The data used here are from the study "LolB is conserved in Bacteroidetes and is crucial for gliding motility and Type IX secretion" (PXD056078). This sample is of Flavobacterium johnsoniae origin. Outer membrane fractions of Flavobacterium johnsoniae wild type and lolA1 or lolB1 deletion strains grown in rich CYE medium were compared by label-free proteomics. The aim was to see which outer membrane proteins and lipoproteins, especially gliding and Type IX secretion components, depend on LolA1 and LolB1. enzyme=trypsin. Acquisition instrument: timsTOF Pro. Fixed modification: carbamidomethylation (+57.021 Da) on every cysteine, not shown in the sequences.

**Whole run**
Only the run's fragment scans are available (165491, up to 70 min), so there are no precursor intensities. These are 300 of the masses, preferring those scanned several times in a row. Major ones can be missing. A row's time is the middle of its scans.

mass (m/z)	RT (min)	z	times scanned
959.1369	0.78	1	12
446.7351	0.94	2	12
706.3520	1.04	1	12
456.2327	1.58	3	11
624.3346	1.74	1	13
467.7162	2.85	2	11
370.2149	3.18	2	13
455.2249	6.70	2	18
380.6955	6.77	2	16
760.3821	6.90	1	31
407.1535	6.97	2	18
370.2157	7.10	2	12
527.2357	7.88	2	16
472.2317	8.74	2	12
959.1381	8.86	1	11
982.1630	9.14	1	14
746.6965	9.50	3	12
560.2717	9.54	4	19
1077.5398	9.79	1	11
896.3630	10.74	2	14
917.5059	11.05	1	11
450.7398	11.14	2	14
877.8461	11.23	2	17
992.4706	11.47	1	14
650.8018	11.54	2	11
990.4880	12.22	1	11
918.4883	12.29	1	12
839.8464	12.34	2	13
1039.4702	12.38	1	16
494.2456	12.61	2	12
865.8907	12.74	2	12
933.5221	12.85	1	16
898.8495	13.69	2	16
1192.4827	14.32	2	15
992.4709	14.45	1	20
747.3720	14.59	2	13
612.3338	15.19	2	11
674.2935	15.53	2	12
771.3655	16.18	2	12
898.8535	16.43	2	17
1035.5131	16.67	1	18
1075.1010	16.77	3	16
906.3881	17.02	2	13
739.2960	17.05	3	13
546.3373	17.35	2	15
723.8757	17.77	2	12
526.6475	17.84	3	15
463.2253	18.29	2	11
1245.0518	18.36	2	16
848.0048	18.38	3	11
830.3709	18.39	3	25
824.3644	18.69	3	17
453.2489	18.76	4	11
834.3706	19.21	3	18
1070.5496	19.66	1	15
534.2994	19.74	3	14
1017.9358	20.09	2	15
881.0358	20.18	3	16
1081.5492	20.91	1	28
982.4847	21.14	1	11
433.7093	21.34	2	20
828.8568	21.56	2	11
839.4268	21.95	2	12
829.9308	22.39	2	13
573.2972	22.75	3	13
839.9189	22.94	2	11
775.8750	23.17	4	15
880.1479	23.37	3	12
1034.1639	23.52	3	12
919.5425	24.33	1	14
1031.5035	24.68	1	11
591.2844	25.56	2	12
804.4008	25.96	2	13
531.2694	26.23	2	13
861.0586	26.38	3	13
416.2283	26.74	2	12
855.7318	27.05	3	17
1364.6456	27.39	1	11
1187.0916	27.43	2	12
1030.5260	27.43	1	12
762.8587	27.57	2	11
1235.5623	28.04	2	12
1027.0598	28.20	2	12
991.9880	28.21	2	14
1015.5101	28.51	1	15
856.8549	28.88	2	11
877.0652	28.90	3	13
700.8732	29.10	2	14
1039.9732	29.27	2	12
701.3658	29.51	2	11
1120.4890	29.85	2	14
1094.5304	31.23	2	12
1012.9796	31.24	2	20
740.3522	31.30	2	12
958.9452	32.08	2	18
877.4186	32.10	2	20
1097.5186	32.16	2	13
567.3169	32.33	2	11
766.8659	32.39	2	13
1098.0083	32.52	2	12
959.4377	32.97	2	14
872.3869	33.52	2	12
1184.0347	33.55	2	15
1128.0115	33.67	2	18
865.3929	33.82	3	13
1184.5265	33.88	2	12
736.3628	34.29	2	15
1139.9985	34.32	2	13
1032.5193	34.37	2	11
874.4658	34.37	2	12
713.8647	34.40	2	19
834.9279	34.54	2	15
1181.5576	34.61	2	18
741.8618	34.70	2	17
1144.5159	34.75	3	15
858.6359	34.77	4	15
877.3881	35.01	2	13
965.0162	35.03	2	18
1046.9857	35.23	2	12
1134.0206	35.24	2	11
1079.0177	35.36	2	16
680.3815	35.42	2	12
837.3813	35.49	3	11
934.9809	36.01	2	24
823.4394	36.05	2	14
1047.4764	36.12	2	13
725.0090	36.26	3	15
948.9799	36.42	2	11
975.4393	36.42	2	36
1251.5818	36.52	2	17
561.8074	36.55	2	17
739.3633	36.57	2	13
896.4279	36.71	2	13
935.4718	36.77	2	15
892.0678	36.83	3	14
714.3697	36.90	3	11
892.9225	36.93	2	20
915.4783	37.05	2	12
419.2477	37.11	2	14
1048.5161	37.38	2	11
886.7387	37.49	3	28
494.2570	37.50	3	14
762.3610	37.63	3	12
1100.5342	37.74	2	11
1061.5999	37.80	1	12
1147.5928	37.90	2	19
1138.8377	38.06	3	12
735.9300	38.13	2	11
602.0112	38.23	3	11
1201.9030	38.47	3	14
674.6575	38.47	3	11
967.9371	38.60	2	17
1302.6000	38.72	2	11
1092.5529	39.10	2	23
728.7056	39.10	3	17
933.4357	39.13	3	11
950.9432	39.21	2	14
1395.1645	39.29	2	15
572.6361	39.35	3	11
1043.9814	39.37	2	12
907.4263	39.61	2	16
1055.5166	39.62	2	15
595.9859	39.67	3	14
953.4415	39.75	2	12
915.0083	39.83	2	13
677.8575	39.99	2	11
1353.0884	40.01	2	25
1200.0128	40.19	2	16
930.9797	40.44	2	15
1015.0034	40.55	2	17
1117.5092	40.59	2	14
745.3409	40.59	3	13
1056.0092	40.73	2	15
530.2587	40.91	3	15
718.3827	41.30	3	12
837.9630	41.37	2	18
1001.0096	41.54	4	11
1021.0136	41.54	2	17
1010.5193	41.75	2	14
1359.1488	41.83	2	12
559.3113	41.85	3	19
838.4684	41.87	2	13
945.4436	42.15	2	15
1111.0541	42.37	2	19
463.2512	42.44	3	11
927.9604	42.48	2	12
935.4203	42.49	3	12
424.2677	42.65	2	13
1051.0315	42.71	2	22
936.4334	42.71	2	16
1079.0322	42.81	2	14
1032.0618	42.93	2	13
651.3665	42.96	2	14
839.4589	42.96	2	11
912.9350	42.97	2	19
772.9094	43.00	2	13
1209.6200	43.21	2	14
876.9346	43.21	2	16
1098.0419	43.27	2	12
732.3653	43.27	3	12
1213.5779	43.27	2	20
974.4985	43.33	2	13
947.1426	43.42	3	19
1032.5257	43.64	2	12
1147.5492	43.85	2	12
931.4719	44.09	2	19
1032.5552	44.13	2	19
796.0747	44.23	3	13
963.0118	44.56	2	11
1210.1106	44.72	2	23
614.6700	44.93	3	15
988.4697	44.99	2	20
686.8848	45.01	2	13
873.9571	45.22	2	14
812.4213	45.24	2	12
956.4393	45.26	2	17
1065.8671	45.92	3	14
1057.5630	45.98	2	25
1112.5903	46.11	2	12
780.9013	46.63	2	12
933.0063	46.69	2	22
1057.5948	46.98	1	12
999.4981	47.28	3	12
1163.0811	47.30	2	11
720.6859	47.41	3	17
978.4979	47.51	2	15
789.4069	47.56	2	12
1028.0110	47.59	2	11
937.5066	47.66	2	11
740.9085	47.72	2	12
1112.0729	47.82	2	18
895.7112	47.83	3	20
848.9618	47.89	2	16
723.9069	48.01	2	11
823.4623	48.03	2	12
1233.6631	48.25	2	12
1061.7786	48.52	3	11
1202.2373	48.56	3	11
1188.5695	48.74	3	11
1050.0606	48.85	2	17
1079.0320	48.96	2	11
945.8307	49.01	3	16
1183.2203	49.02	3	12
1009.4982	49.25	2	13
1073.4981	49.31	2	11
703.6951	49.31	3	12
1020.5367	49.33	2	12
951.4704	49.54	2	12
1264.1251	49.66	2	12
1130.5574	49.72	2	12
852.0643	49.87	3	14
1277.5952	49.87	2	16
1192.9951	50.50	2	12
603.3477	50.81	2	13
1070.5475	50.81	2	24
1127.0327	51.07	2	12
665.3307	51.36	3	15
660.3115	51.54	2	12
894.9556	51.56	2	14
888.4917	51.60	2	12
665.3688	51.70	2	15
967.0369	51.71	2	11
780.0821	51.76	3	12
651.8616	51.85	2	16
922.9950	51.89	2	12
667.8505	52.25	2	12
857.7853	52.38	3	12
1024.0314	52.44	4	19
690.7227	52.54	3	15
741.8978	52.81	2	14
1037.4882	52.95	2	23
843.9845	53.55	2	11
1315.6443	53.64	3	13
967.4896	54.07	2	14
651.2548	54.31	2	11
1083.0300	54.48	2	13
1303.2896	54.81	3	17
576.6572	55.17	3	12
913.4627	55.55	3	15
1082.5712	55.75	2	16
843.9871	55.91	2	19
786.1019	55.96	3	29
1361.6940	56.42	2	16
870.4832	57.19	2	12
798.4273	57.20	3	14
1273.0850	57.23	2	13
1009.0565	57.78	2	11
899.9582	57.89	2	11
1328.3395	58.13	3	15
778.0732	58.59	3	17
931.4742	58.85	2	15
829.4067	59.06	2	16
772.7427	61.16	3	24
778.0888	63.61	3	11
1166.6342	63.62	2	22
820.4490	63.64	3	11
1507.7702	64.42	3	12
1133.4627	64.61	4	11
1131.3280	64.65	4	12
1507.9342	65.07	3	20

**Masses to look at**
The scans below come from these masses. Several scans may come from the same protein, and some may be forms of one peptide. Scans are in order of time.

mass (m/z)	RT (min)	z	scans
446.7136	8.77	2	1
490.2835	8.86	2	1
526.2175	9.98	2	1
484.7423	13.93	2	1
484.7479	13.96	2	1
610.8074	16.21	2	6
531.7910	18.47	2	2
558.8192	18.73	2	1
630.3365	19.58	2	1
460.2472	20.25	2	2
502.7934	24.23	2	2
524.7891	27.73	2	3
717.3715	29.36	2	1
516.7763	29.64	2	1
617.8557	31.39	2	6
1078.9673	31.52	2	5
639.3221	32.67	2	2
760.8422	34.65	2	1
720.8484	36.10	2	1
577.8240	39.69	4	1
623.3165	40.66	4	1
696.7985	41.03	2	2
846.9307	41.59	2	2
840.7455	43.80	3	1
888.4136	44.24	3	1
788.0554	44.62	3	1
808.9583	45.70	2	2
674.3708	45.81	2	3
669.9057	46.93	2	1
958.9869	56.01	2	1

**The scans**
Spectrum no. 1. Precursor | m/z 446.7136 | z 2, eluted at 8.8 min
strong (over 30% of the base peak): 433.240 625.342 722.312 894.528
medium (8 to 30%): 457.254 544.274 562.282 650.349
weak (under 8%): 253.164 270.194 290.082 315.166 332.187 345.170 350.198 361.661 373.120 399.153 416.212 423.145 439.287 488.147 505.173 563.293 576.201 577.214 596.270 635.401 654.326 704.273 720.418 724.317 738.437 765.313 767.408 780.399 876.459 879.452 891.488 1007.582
Best hit: GLCETNAK (confidence 95%)
Matched peaks: 433.240 y4+ | 562.282 y5+ +E | 722.312 y6+ +C | 361.661 y6++ | 315.166 y3-NH3+ | 416.212 y4-NH3+ | 544.274 y5-H2O+ | 505.173 internal-CETN

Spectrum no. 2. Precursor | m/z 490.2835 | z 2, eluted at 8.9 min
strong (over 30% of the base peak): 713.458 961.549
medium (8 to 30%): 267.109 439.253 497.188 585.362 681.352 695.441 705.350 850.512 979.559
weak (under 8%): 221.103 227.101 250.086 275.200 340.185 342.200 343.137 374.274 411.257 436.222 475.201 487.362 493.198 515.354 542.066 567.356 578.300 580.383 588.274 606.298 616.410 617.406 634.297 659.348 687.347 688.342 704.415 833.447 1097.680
Best hit: EHPELVKK (confidence 99%)
Matched peaks: 374.274 y3+ +VKK | 487.362 y4+ +L | 616.410 y5+ +E | 713.458 y6+ +P | 850.512 y7+ +H | 267.109 b2+ +EH | 493.198 b4+ +PE | 606.298 b5+ +L | 705.350 b6+ +V | 833.447 b7+ +K | 695.441 y6-H2O+ | 475.201 b4-H2O+ | 588.274 b5-H2O+ | 687.347 b6-H2O+ | 979.559 p+ | 227.101 internal-PE | 340.185 internal-PEL | 342.200 internal-ELV | 439.253 internal-PELV

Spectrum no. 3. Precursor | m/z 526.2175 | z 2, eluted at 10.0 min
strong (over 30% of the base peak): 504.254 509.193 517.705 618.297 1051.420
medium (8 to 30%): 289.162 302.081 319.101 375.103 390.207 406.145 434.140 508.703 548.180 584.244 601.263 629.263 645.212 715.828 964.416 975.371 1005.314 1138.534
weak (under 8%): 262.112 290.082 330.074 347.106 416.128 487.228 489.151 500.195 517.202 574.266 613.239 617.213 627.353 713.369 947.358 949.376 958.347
Best hit: not identified

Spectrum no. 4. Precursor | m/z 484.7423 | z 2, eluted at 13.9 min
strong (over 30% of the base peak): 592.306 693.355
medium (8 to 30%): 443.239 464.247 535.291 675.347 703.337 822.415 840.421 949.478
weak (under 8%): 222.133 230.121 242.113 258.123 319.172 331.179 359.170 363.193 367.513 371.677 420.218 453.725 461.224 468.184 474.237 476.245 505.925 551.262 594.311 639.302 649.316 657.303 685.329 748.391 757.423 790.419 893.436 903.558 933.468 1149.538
Best hit: GAFTGATSTR (confidence 99%)
Matched peaks: 464.247 y4+ | 535.291 y5+ +A | 592.306 y6+ +G | 693.355 y7+ +T | 840.421 y8+ +F | 675.347 y7-H2O+ | 822.415 y8-H2O+ | 258.123 b3-H2O+ | 359.170 b4-H2O+

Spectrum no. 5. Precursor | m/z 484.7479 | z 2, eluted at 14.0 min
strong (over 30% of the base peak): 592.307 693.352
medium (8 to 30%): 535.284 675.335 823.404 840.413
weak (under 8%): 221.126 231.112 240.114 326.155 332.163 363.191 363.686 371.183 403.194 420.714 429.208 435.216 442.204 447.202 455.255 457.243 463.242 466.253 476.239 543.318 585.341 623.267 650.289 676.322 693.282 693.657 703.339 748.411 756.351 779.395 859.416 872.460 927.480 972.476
The same precursor as scan 4 and at about the same time. Shared peaks include scan 4's y5+, y6+, y7+ and y8+.
Best hit: GAFTGATSTR (confidence 90%)
Matched peaks: 535.284 y5+ | 592.307 y6+ +G | 693.352 y7+ +T | 840.413 y8+ +F | 420.714 y8++ | 675.335 y7-H2O+ | 676.322 y7-NH3+

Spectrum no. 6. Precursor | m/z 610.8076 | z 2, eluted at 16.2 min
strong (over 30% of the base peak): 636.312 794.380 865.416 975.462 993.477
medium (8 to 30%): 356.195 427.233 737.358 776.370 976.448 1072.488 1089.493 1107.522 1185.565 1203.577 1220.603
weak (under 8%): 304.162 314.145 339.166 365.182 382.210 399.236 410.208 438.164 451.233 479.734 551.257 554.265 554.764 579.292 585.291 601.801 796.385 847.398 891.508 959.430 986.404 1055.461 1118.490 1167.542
Best hit: INQAGTGQFER (confidence 99%)
Matched peaks: 304.162 y2+ +ER | 451.233 y3+ +F | 579.292 y4+ +Q | 636.312 y5+ +G | 737.358 y6+ +T | 794.380 y7+ +G | 865.416 y8+ +A | 993.477 y9+ +Q | 1107.522 y10+ +N | 554.265 y10++ | 356.195 b3+ +INQ | 427.233 b4+ +A | 585.291 b6+ +GT | 776.370 y7-H2O+ | 847.398 y8-H2O+ | 975.462 y9-H2O+ | 976.448 y9-NH3+ | 1089.493 y10-H2O+ | 339.166 b3-NH3+ | 410.208 b4-NH3+ | 399.236 a4+ | 601.801 p-H2O++ | 1220.603 p+ | 314.145 internal-NQA

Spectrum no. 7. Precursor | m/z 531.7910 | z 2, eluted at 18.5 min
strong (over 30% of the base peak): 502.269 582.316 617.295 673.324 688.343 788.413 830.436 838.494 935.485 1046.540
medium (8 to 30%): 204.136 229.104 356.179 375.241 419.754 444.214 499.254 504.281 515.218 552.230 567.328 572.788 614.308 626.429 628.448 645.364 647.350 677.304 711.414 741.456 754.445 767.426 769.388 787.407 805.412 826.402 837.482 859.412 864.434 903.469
Best hit: KFVADFAHK (confidence 95%)
Matched peaks: 502.269 y4+ | 617.295 y5+ +D | 688.343 y6+ +A | 787.407 y7+ +V | 375.241 b3+ +KFV | 769.388 y7-H2O+

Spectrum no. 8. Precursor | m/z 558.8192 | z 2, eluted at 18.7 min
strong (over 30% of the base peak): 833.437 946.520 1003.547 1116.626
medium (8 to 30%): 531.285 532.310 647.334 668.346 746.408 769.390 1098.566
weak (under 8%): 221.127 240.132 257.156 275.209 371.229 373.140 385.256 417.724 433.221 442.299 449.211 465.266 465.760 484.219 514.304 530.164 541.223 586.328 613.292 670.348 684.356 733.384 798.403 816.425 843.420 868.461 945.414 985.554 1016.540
Best hit: LGISVDEQKK (confidence 99%)
Matched peaks: 275.209 y2+ +KK | 532.310 y4+ +EQ | 647.334 y5+ +D | 746.408 y6+ +V | 833.437 y7+ +S | 946.520 y8+ +I | 1003.547 y9+ +G | 371.229 b4+ | 385.256 y3-H2O+ | 514.304 y4-H2O+ | 1116.626 p+

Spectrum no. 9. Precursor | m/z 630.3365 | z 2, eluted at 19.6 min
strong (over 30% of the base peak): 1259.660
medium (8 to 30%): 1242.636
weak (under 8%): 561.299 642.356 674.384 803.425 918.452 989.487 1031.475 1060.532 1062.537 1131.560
Best hit: KAAADELGISER (confidence 99%)
Matched peaks: 561.299 y5+ | 674.384 y6+ +L | 803.425 y7+ +E | 918.452 y8+ +D | 989.487 y9+ +A | 1060.532 y10+ +A | 1131.560 y11+ +A | 1259.660 p+

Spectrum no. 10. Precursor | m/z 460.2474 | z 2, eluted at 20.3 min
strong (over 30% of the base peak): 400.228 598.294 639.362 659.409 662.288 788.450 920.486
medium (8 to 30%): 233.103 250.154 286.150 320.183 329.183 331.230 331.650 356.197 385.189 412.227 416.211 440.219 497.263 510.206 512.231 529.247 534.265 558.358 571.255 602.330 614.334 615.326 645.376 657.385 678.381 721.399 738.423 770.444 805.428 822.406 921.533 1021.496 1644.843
Best hit: METVQAIK (confidence 98%)
Matched peaks: 331.230 y3+ +AIK | 558.358 y5+ +VQ | 659.409 y6+ +T | 788.450 y7+ +E | 770.444 y7-H2O+ | 571.255 b5-H2O+ | 329.183 internal-TVQ

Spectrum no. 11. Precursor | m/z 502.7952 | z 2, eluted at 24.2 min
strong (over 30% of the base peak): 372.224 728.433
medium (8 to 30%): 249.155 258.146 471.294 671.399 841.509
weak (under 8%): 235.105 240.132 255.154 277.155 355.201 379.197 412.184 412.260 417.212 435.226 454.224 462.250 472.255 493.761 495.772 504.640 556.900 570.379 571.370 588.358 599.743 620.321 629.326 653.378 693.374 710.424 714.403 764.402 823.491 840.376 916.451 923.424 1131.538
Best hit: YLGTVVPQK (confidence 99%)
Matched peaks: 372.224 y3+ +PQK | 471.294 y4+ +V | 671.399 y6+ +TV | 728.433 y7+ +G | 841.509 y8+ +L | 277.155 b2+ +YL | 435.226 b4+ +GT | 258.146 y2-NH3+ | 355.201 y3-NH3+ | 710.424 y7-H2O+ | 823.491 y8-H2O+ | 412.260 y8-H2O++ | 417.212 b4-H2O+ | 249.155 a2+

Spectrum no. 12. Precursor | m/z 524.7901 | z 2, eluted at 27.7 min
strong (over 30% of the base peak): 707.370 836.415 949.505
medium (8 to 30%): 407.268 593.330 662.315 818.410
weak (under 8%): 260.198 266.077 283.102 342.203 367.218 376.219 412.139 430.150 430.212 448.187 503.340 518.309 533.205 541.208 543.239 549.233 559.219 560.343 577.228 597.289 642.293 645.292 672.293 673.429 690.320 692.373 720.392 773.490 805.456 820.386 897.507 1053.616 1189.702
Best hit: VLENGEFIK (confidence 99%)
Matched peaks: 260.198 y2+ +IK | 407.268 y3+ +F | 593.330 y5+ +GE | 707.370 y6+ +N | 836.415 y7+ +E | 949.505 y8+ +L | 342.203 b3+ +VLE | 818.410 y7-H2O+ | 448.187 internal-NGEF

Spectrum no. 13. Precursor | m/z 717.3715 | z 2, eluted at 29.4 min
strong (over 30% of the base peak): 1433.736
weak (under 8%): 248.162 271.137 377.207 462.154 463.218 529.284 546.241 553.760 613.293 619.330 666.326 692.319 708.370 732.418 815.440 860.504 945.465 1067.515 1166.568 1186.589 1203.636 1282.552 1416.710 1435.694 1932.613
Best hit: TEDDLKIELETK (confidence 90%)
Matched peaks: 248.162 y2+ +TK | 377.207 y3+ +E | 619.330 y5+ +EL | 732.418 y6+ +I | 860.504 y7+ +K | 1203.636 y10+ +DDL | 529.284 b9++ | 1186.589 b10+ +E | 708.370 p-H2O++ | 1433.736 p+

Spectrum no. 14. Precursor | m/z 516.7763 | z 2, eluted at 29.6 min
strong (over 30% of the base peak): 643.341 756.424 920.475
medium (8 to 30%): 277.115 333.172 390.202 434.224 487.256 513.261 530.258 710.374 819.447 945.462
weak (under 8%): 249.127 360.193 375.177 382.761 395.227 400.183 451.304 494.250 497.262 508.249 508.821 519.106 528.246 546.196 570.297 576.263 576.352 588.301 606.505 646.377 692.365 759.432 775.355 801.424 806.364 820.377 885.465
Best hit: FEIIGNDPK (confidence 98%)
Matched peaks: 530.258 y5+ | 643.341 y6+ +I | 756.424 y7+ +I | 885.465 y8+ +E | 277.115 b2+ +FE | 390.202 b3+ +I | 400.183 internal-IGND

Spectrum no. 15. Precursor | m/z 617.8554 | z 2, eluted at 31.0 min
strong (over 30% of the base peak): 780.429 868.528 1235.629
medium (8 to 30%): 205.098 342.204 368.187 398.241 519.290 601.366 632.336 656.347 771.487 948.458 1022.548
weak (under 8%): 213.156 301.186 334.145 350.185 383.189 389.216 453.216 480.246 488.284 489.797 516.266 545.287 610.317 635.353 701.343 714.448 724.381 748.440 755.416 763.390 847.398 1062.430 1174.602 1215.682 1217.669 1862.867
Best hit: none found

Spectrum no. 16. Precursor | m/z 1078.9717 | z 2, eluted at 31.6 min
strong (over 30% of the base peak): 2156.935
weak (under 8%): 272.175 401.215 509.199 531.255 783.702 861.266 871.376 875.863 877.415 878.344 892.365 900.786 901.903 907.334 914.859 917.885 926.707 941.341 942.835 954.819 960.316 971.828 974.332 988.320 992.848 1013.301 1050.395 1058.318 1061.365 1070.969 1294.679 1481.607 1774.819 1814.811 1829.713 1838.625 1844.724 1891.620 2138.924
Best hit: IYGSQENDSEIDFEEEPR (confidence 60%)
Matched peaks: 272.175 y2+ +PR | 401.215 y3+ +E | 531.255 b5-H2O+ | 1481.607 b13-NH3+ | 2156.935 p+

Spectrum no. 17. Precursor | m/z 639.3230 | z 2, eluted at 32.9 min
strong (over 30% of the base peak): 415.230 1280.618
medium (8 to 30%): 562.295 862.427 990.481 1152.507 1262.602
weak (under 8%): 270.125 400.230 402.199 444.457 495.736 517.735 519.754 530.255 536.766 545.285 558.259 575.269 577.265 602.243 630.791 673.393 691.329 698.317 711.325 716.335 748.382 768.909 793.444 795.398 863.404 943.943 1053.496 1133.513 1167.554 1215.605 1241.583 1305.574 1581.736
Best hit: STVQNWFPGNK (confidence 99%)
Matched peaks: 415.230 y4+ | 562.295 y5+ +F | 748.382 y6+ +W | 862.427 y7+ +N | 990.481 y8+ +Q | 495.736 y8++ | 545.285 y9++ +V | 530.255 b5+ | 716.335 b6+ +W | 863.404 b7+ +F | 536.766 y9-NH3++ | 698.317 b6-H2O+

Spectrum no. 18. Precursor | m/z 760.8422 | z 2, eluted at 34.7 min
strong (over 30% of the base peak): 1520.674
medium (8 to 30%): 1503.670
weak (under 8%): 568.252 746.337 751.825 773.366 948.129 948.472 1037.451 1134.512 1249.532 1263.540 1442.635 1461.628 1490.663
Best hit: KEEPEWMTEWR (confidence 90%)
Matched peaks: 1037.451 y7+ | 1134.512 y8+ +P | 1263.540 y9+ +E | 1520.674 p+

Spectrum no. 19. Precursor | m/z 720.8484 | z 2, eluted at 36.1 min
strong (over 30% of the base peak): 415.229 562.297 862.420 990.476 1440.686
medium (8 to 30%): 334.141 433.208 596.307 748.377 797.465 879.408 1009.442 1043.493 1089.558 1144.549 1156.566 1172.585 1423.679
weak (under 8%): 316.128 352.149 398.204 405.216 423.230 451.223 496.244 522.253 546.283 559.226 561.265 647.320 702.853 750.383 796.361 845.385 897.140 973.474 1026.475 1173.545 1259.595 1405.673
Against scan 17, the neutral mass is about 163.05 Da heavier. Shared peaks include scan 17's y4+, y5+, y6+, y7+ and y8+. Shifted by that mass: that scan's b7+ to 1026.475 (b8+ here).
Best hit: YSTVQNWFPGNK (confidence 99%)
Matched peaks: 415.229 y4+ | 562.297 y5+ +F | 748.377 y6+ +W | 862.420 y7+ +N | 990.476 y8+ +Q | 1089.558 y9+ +V | 352.149 b3+ +YST | 451.223 b4+ +V | 879.408 b7+ +QNW | 1026.475 b8+ +F | 398.204 y4-NH3+ | 845.385 y7-NH3+ | 1172.585 y10-H2O+ | 1259.595 y11-H2O+ | 334.141 b3-H2O+ | 433.208 b4-H2O+ | 561.265 b5-H2O+ | 1009.442 b8-NH3+ | 1440.686 p+

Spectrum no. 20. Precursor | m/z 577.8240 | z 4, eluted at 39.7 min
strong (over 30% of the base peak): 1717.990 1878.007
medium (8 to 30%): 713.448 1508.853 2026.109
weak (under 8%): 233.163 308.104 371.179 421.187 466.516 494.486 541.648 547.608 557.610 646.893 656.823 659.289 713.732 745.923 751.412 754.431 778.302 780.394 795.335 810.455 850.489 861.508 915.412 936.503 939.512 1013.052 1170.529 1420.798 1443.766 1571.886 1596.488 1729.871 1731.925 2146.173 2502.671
Best hit: GIIFCPISEAIKEHPELVKK (confidence 90%)
Matched peaks: 713.448 y6+ | 1420.798 y12+ | 754.431 y13++ +S | 1717.990 y15+ +PI | 1878.007 y16+ +C | 939.512 y16++ | 1013.052 y17++ +F | 745.923 y13-NH3++ | 850.489 y15-H2O++ | 308.104 internal-FC

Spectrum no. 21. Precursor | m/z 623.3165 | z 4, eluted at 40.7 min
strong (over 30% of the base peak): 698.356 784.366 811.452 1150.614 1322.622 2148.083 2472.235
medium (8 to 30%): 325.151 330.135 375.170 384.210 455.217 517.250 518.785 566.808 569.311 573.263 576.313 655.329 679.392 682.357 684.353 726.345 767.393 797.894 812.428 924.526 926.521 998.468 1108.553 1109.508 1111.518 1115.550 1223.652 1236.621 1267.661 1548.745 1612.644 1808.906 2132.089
Best hit: QVDPNKTLDDVDPELLEMYKK (confidence 90%)
Matched peaks: 569.311 y4+ | 698.356 y5+ +E | 811.452 y6+ +L | 924.526 y7+ +L | 1150.614 y9+ +PE | 384.210 y9+++ | 797.894 y13++ | 1808.906 y15+ +TL | 684.353 y17+++ +NK | 2148.083 y18+ +P | 682.357 b6+ | 566.808 y9-H2O++ | 325.151 b3-H2O+ | 1109.508 b10-NH3+ | 1322.622 b12-H2O+ | 1548.745 b14-H2O+ | 455.217 internal-DPEL

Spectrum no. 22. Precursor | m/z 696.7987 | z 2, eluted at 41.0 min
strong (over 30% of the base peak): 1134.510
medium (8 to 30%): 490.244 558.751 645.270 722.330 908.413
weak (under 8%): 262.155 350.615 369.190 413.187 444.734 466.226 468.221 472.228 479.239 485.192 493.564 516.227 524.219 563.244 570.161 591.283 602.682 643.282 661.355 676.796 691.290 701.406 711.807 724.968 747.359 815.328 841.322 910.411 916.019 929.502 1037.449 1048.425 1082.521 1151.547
Best hit: EEPEWMTEWR (confidence 99%)
Matched peaks: 490.244 y3+ +EWR | 591.283 y4+ +T | 722.330 y5+ +M | 908.413 y6+ +W | 1037.449 y7+ +E | 1134.510 y8+ +P | 485.192 b4+ | 472.228 y3-H2O+ | 558.751 y8-H2O++ | 413.187 internal-PEW | 645.270 internal-PEWMT

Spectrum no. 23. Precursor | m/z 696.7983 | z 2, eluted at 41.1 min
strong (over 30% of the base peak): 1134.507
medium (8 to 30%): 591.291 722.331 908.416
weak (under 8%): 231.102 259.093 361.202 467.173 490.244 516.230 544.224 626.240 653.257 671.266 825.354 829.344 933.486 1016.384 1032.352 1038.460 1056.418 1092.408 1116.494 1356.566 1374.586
Same precursor as scan 22 and at about the same time. Recurring here: scan 22's y3+, y4+, y5+, y6+ and y8+.
Best hit: EEPEWMTEWR (confidence 99%)
Matched peaks: 361.202 y2+ +WR | 490.244 y3+ +E | 591.291 y4+ +T | 722.331 y5+ +M | 908.416 y6+ +W | 1134.507 y8+ +PE | 259.093 b2+ +EE | 671.266 b5+ +PEW | 1116.494 y8-H2O+ | 467.173 b4-H2O+ | 653.257 b5-H2O+ | 231.102 a2+ | 544.224 internal-PEWM

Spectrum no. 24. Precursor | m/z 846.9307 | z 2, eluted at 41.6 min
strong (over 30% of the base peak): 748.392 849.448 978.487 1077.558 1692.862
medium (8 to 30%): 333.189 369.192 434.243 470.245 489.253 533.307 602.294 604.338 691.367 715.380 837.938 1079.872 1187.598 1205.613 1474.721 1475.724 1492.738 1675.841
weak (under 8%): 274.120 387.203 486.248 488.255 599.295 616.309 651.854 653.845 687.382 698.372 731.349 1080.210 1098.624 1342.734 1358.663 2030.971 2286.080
Best hit: ISWTQVETGSAVTWK (confidence 99%)
Matched peaks: 333.189 y2+ +WK | 434.243 y3+ +T | 533.307 y4+ +V | 604.338 y5+ +A | 691.367 y6+ +S | 748.392 y7+ +G | 849.448 y8+ +T | 978.487 y9+ +E | 1077.558 y10+ +V | 1205.613 y11+ +Q | 653.845 y12++ +T | 1492.738 y13+ +W | 387.203 b3+ +ISW | 488.255 b4+ +T | 616.309 b5+ +Q | 715.380 b6+ +V | 1187.598 y11-H2O+ | 1474.721 y13-H2O+ | 1475.724 y13-NH3+ | 369.192 b3-H2O+ | 470.245 b4-H2O+ | 687.382 a6+ | 837.938 p-H2O++ | 1692.862 p+ | 274.120 internal-SW

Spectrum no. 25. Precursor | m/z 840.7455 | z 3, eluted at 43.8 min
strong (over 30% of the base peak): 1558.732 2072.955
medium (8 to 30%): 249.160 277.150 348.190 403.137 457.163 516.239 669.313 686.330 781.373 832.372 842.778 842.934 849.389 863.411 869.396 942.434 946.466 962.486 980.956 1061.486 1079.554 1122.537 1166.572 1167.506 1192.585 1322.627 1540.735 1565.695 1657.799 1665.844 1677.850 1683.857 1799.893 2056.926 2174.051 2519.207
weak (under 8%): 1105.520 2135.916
Best hit: YIAVNCGAIPEGTIDSELFGHEK (confidence 90%)
Matched peaks: 946.466 y8+ | 1061.486 y9+ +D | 1558.732 y14+ | 1799.893 y17+ +GAI | 1122.537 y21++ | 277.150 b2+ +YI | 348.190 b3+ +A | 849.389 b8+ | 962.486 b9+ +I | 1540.735 y14-H2O+ | 863.411 y16-NH3++ | 2056.926 y19-NH3+ | 832.372 b8-NH3+ | 249.160 a2+ | 403.137 internal-NCGA

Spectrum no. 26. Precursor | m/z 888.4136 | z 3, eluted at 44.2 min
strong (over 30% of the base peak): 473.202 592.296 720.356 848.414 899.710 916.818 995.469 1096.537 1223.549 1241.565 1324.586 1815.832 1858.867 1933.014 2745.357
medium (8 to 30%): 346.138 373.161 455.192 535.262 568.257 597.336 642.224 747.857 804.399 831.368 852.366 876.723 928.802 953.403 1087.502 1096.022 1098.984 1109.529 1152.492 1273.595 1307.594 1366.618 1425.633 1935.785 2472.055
Best hit: GDNSVGEFYSIAVTNNFQQADTGTK (confidence 90%)
Matched peaks: 592.296 y6+ | 720.356 y7+ +Q | 848.414 y8+ +Q | 995.469 y9+ +F | 1109.529 y10+ +N | 747.857 y14++ | 804.399 y15++ +I | 1096.022 y20++ | 473.202 b5+ | 1815.832 b17+ | 1307.594 y12-NH3+ | 1087.502 y20-NH3++ | 455.192 b5-H2O+ | 1152.492 b11-NH3+

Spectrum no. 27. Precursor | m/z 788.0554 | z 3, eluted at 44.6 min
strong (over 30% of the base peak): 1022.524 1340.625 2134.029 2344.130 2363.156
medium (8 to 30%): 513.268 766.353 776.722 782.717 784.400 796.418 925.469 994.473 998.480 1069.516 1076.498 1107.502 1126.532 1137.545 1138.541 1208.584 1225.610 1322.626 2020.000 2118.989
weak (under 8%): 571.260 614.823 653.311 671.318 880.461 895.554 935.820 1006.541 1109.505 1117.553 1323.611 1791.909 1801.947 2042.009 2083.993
Against scan 21, the neutral mass is about 128.09 Da lighter. Moved by the same mass: scan 21's y7+ to 796.418 (y6+ here), y9+ to 1022.524 (y8+ here), y18+ to 2020.000 (y17+ here).
Best hit: QVDPNKTLDDVDPELLEMYK (confidence 90%)
Matched peaks: 796.418 y6+ | 925.469 y7+ +E | 1022.524 y8+ +P | 1137.545 y9+ +D | 2020.000 y17+ | 1117.553 y19++ +VD | 1126.532 b10+ | 1225.610 b11+ +V | 1340.625 b12+ +D | 994.473 b9-NH3+ | 1109.505 b10-NH3+ | 1208.584 b11-NH3+ | 1322.626 b12-H2O+ | 1323.611 b12-NH3+ | 1138.541 y9+ isotope

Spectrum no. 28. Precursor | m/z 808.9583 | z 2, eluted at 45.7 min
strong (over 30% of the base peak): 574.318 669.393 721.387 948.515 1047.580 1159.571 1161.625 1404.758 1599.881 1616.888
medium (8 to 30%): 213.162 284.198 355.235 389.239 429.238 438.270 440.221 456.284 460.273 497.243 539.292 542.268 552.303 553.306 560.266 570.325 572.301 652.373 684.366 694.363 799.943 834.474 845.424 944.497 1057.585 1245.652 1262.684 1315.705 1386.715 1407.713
Best hit: IVAATNVNLFNAIEK (confidence 99%)
Matched peaks: 389.239 y3+ +IEK | 460.273 y4+ +A | 574.318 y5+ +N | 721.387 y6+ +F | 834.474 y7+ +L | 948.515 y8+ +N | 1047.580 y9+ +V | 1161.625 y10+ +N | 1262.684 y11+ +T | 1404.758 y13+ +AA | 213.162 b2+ +IV | 284.198 b3+ +A | 355.235 b4+ +A | 456.284 b5+ +T | 570.325 b6+ +N | 669.393 b7+ +V | 572.301 y10-H2O++ | 1245.652 y11-NH3+ | 1315.705 y12-H2O+ | 1386.715 y13-H2O+ | 694.363 y13-NH3++ | 438.270 b5-H2O+ | 553.306 b6-NH3+ | 652.373 b7-NH3+ | 799.943 p-H2O++

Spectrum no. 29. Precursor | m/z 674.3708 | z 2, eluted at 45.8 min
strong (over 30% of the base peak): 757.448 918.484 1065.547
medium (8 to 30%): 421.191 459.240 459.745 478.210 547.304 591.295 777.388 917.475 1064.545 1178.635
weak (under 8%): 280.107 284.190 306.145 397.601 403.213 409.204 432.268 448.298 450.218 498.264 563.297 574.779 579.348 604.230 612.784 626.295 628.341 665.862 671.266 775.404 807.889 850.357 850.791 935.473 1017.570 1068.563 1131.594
Relative to scan 20, the neutral mass is about 960.54 Da lighter. Moved by the same mass, divided by the ion's charge: that scan's y15+ to 757.448 (y7+ here), y16+ to 917.475 (y8+ here), y16++ to 459.240 (y8++ here).
Best hit: GIIFCPISEAIK (confidence 90%)
Matched peaks: 547.304 y5+ | 757.448 y7+ +PI | 917.475 y8+ +C | 459.240 y8++ | 1064.545 y9+ +F | 591.295 b5+ | 563.297 a5+ | 665.862 p-NH3++ | 421.191 internal-IFC

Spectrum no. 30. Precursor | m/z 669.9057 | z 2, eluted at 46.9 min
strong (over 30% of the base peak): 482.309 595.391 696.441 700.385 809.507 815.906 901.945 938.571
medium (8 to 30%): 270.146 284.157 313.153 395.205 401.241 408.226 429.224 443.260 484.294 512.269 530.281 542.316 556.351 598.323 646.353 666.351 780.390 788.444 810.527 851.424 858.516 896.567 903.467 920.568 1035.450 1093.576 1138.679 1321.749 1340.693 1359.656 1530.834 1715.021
Best hit: LSTVEITLPPLR (confidence 99%)
Matched peaks: 482.309 y4+ | 595.391 y5+ +L | 696.441 y6+ +T | 938.571 y8+ +EI | 1138.679 y10+ +TV | 401.241 b4+ | 530.281 b5+ +E | 920.568 y8-H2O+ | 284.157 b3-H2O+ | 512.269 b5-H2O+

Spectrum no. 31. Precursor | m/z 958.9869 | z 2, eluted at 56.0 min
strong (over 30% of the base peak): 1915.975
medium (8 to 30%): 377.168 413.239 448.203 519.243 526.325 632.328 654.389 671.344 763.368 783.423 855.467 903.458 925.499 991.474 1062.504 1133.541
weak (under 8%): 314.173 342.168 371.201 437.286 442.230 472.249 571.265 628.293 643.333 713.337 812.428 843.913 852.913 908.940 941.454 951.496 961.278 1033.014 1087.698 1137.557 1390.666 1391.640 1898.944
Best hit: VIAELQEAADLMLAADDK isolated at M+1 (confidence 90%)
Matched peaks: 377.168 y3+ +DDK | 448.203 y4+ +A | 519.243 y5+ +A | 632.328 y6+ +L | 763.368 y7+ +M | 991.474 y9+ +DL | 1062.504 y10+ +A | 1133.541 y11+ +A | 1390.666 y13+ +QE | 908.940 y17++ | 413.239 b4+ | 526.325 b5+ +L | 654.389 b6+ +Q | 783.423 b7+ +E | 925.499 b9+ +AA | 843.913 y16-NH3++ | 1915.975 p+ | 314.173 internal-IAE | 442.230 internal-AELQ

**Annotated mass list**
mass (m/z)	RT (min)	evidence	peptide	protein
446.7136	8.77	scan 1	GLCETNAK	Iron-regulated ABC transporter membrane component SufB (A0A1M6Q7D5)
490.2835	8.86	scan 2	EHPELVKK	Iron-regulated ABC transporter membrane component SufB (A0A1M6Q7D5)
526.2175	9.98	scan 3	unknown	-
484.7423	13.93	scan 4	GAFTGATSTR	Regulatory protein, Fis family (A0A1M5FQ55)
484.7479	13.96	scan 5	GAFTGATSTR	Regulatory protein, Fis family (A0A1M5FQ55)
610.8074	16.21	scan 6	INQAGTGQFER	Iron-regulated ABC transporter membrane component SufB (A0A1M6Q7D5)
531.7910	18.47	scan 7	KFVADFAHK	Regulatory protein, Fis family (A0A1M5FQ55)
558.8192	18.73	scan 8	LGISVDEQKK	Iron-regulated ABC transporter membrane component SufB (A0A1M6Q7D5)
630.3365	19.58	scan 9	KAAADELGISER	Regulatory protein, Fis family (A0A1M5FQ55)
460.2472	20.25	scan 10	METVQAIK	Regulatory protein, Fis family (A0A1M5FQ55)
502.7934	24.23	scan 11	YLGTVVPQK	Iron-regulated ABC transporter membrane component SufB (A0A1M6Q7D5)
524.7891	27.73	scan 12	VLENGEFIK	Regulatory protein, Fis family (A0A1M5FQ55)
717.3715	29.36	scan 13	TEDDLKIELETK	Iron-regulated ABC transporter membrane component SufB (A0A1M6Q7D5)
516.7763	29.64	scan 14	FEIIGNDPK	Regulatory protein, Fis family (A0A1M5FQ55)
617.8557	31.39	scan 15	unknown	-
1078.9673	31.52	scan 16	IYGSQENDSEIDFEEEPR (uncertain)	Regulatory protein, Fis family (A0A1M5FQ55), if the peptide is right
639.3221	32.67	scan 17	STVQNWFPGNK	Iron-regulated ABC transporter membrane component SufB (A0A1M6Q7D5)
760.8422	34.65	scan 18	KEEPEWMTEWR	Iron-regulated ABC transporter membrane component SufB (A0A1M6Q7D5)
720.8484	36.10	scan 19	YSTVQNWFPGNK	Iron-regulated ABC transporter membrane component SufB (A0A1M6Q7D5)
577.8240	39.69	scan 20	GIIFCPISEAIKEHPELVKK	Iron-regulated ABC transporter membrane component SufB (A0A1M6Q7D5)
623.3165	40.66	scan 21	QVDPNKTLDDVDPELLEMYKK	Iron-regulated ABC transporter membrane component SufB (A0A1M6Q7D5)
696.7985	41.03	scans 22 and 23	EEPEWMTEWR	Iron-regulated ABC transporter membrane component SufB (A0A1M6Q7D5)
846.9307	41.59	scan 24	ISWTQVETGSAVTWK	Iron-regulated ABC transporter membrane component SufB (A0A1M6Q7D5)
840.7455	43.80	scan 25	YIAVNCGAIPEGTIDSELFGHEK	Regulatory protein, Fis family (A0A1M5FQ55)
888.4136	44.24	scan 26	GDNSVGEFYSIAVTNNFQQADTGTK	Iron-regulated ABC transporter membrane component SufB (A0A1M6Q7D5)
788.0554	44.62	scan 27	QVDPNKTLDDVDPELLEMYK	Iron-regulated ABC transporter membrane component SufB (A0A1M6Q7D5)
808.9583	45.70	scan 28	IVAATNVNLFNAIEK	Regulatory protein, Fis family (A0A1M5FQ55)
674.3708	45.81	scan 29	GIIFCPISEAIK	Iron-regulated ABC transporter membrane component SufB (A0A1M6Q7D5)
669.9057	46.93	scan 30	LSTVEITLPPLR	Regulatory protein, Fis family (A0A1M5FQ55)
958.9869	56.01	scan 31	VIAELQEAADLMLAADDK isolated at M+1	RagB/SusD domain protein (A5FAF6)

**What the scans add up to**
- Scans 1, 2, 6, 8, 11, 13, 17, 18, 19, 20, 21, 22, 23, 24, 26, 27 and 29: 16 peptides of Iron-regulated ABC transporter membrane component SufB (SAMN05444388_101759, A0A1M6Q7D5). These scans cover residues 5-16, 47-57, 93-123, 150-178, 214-224, 268-279, 293-315 and 323-347 of its 482 residues.
- Scans 4, 5, 7, 9, 10, 12, 14, 25, 28 and 30: 9 peptides of Regulatory protein, Fis family (SAMN05444388_10148, A0A1M5FQ55). These scans cover residues 21-28, 31-39, 85-117, 148-156, 169-183, 194-205, 217-225 and 417-428 of its 439 residues. Scan 16 may belong here too.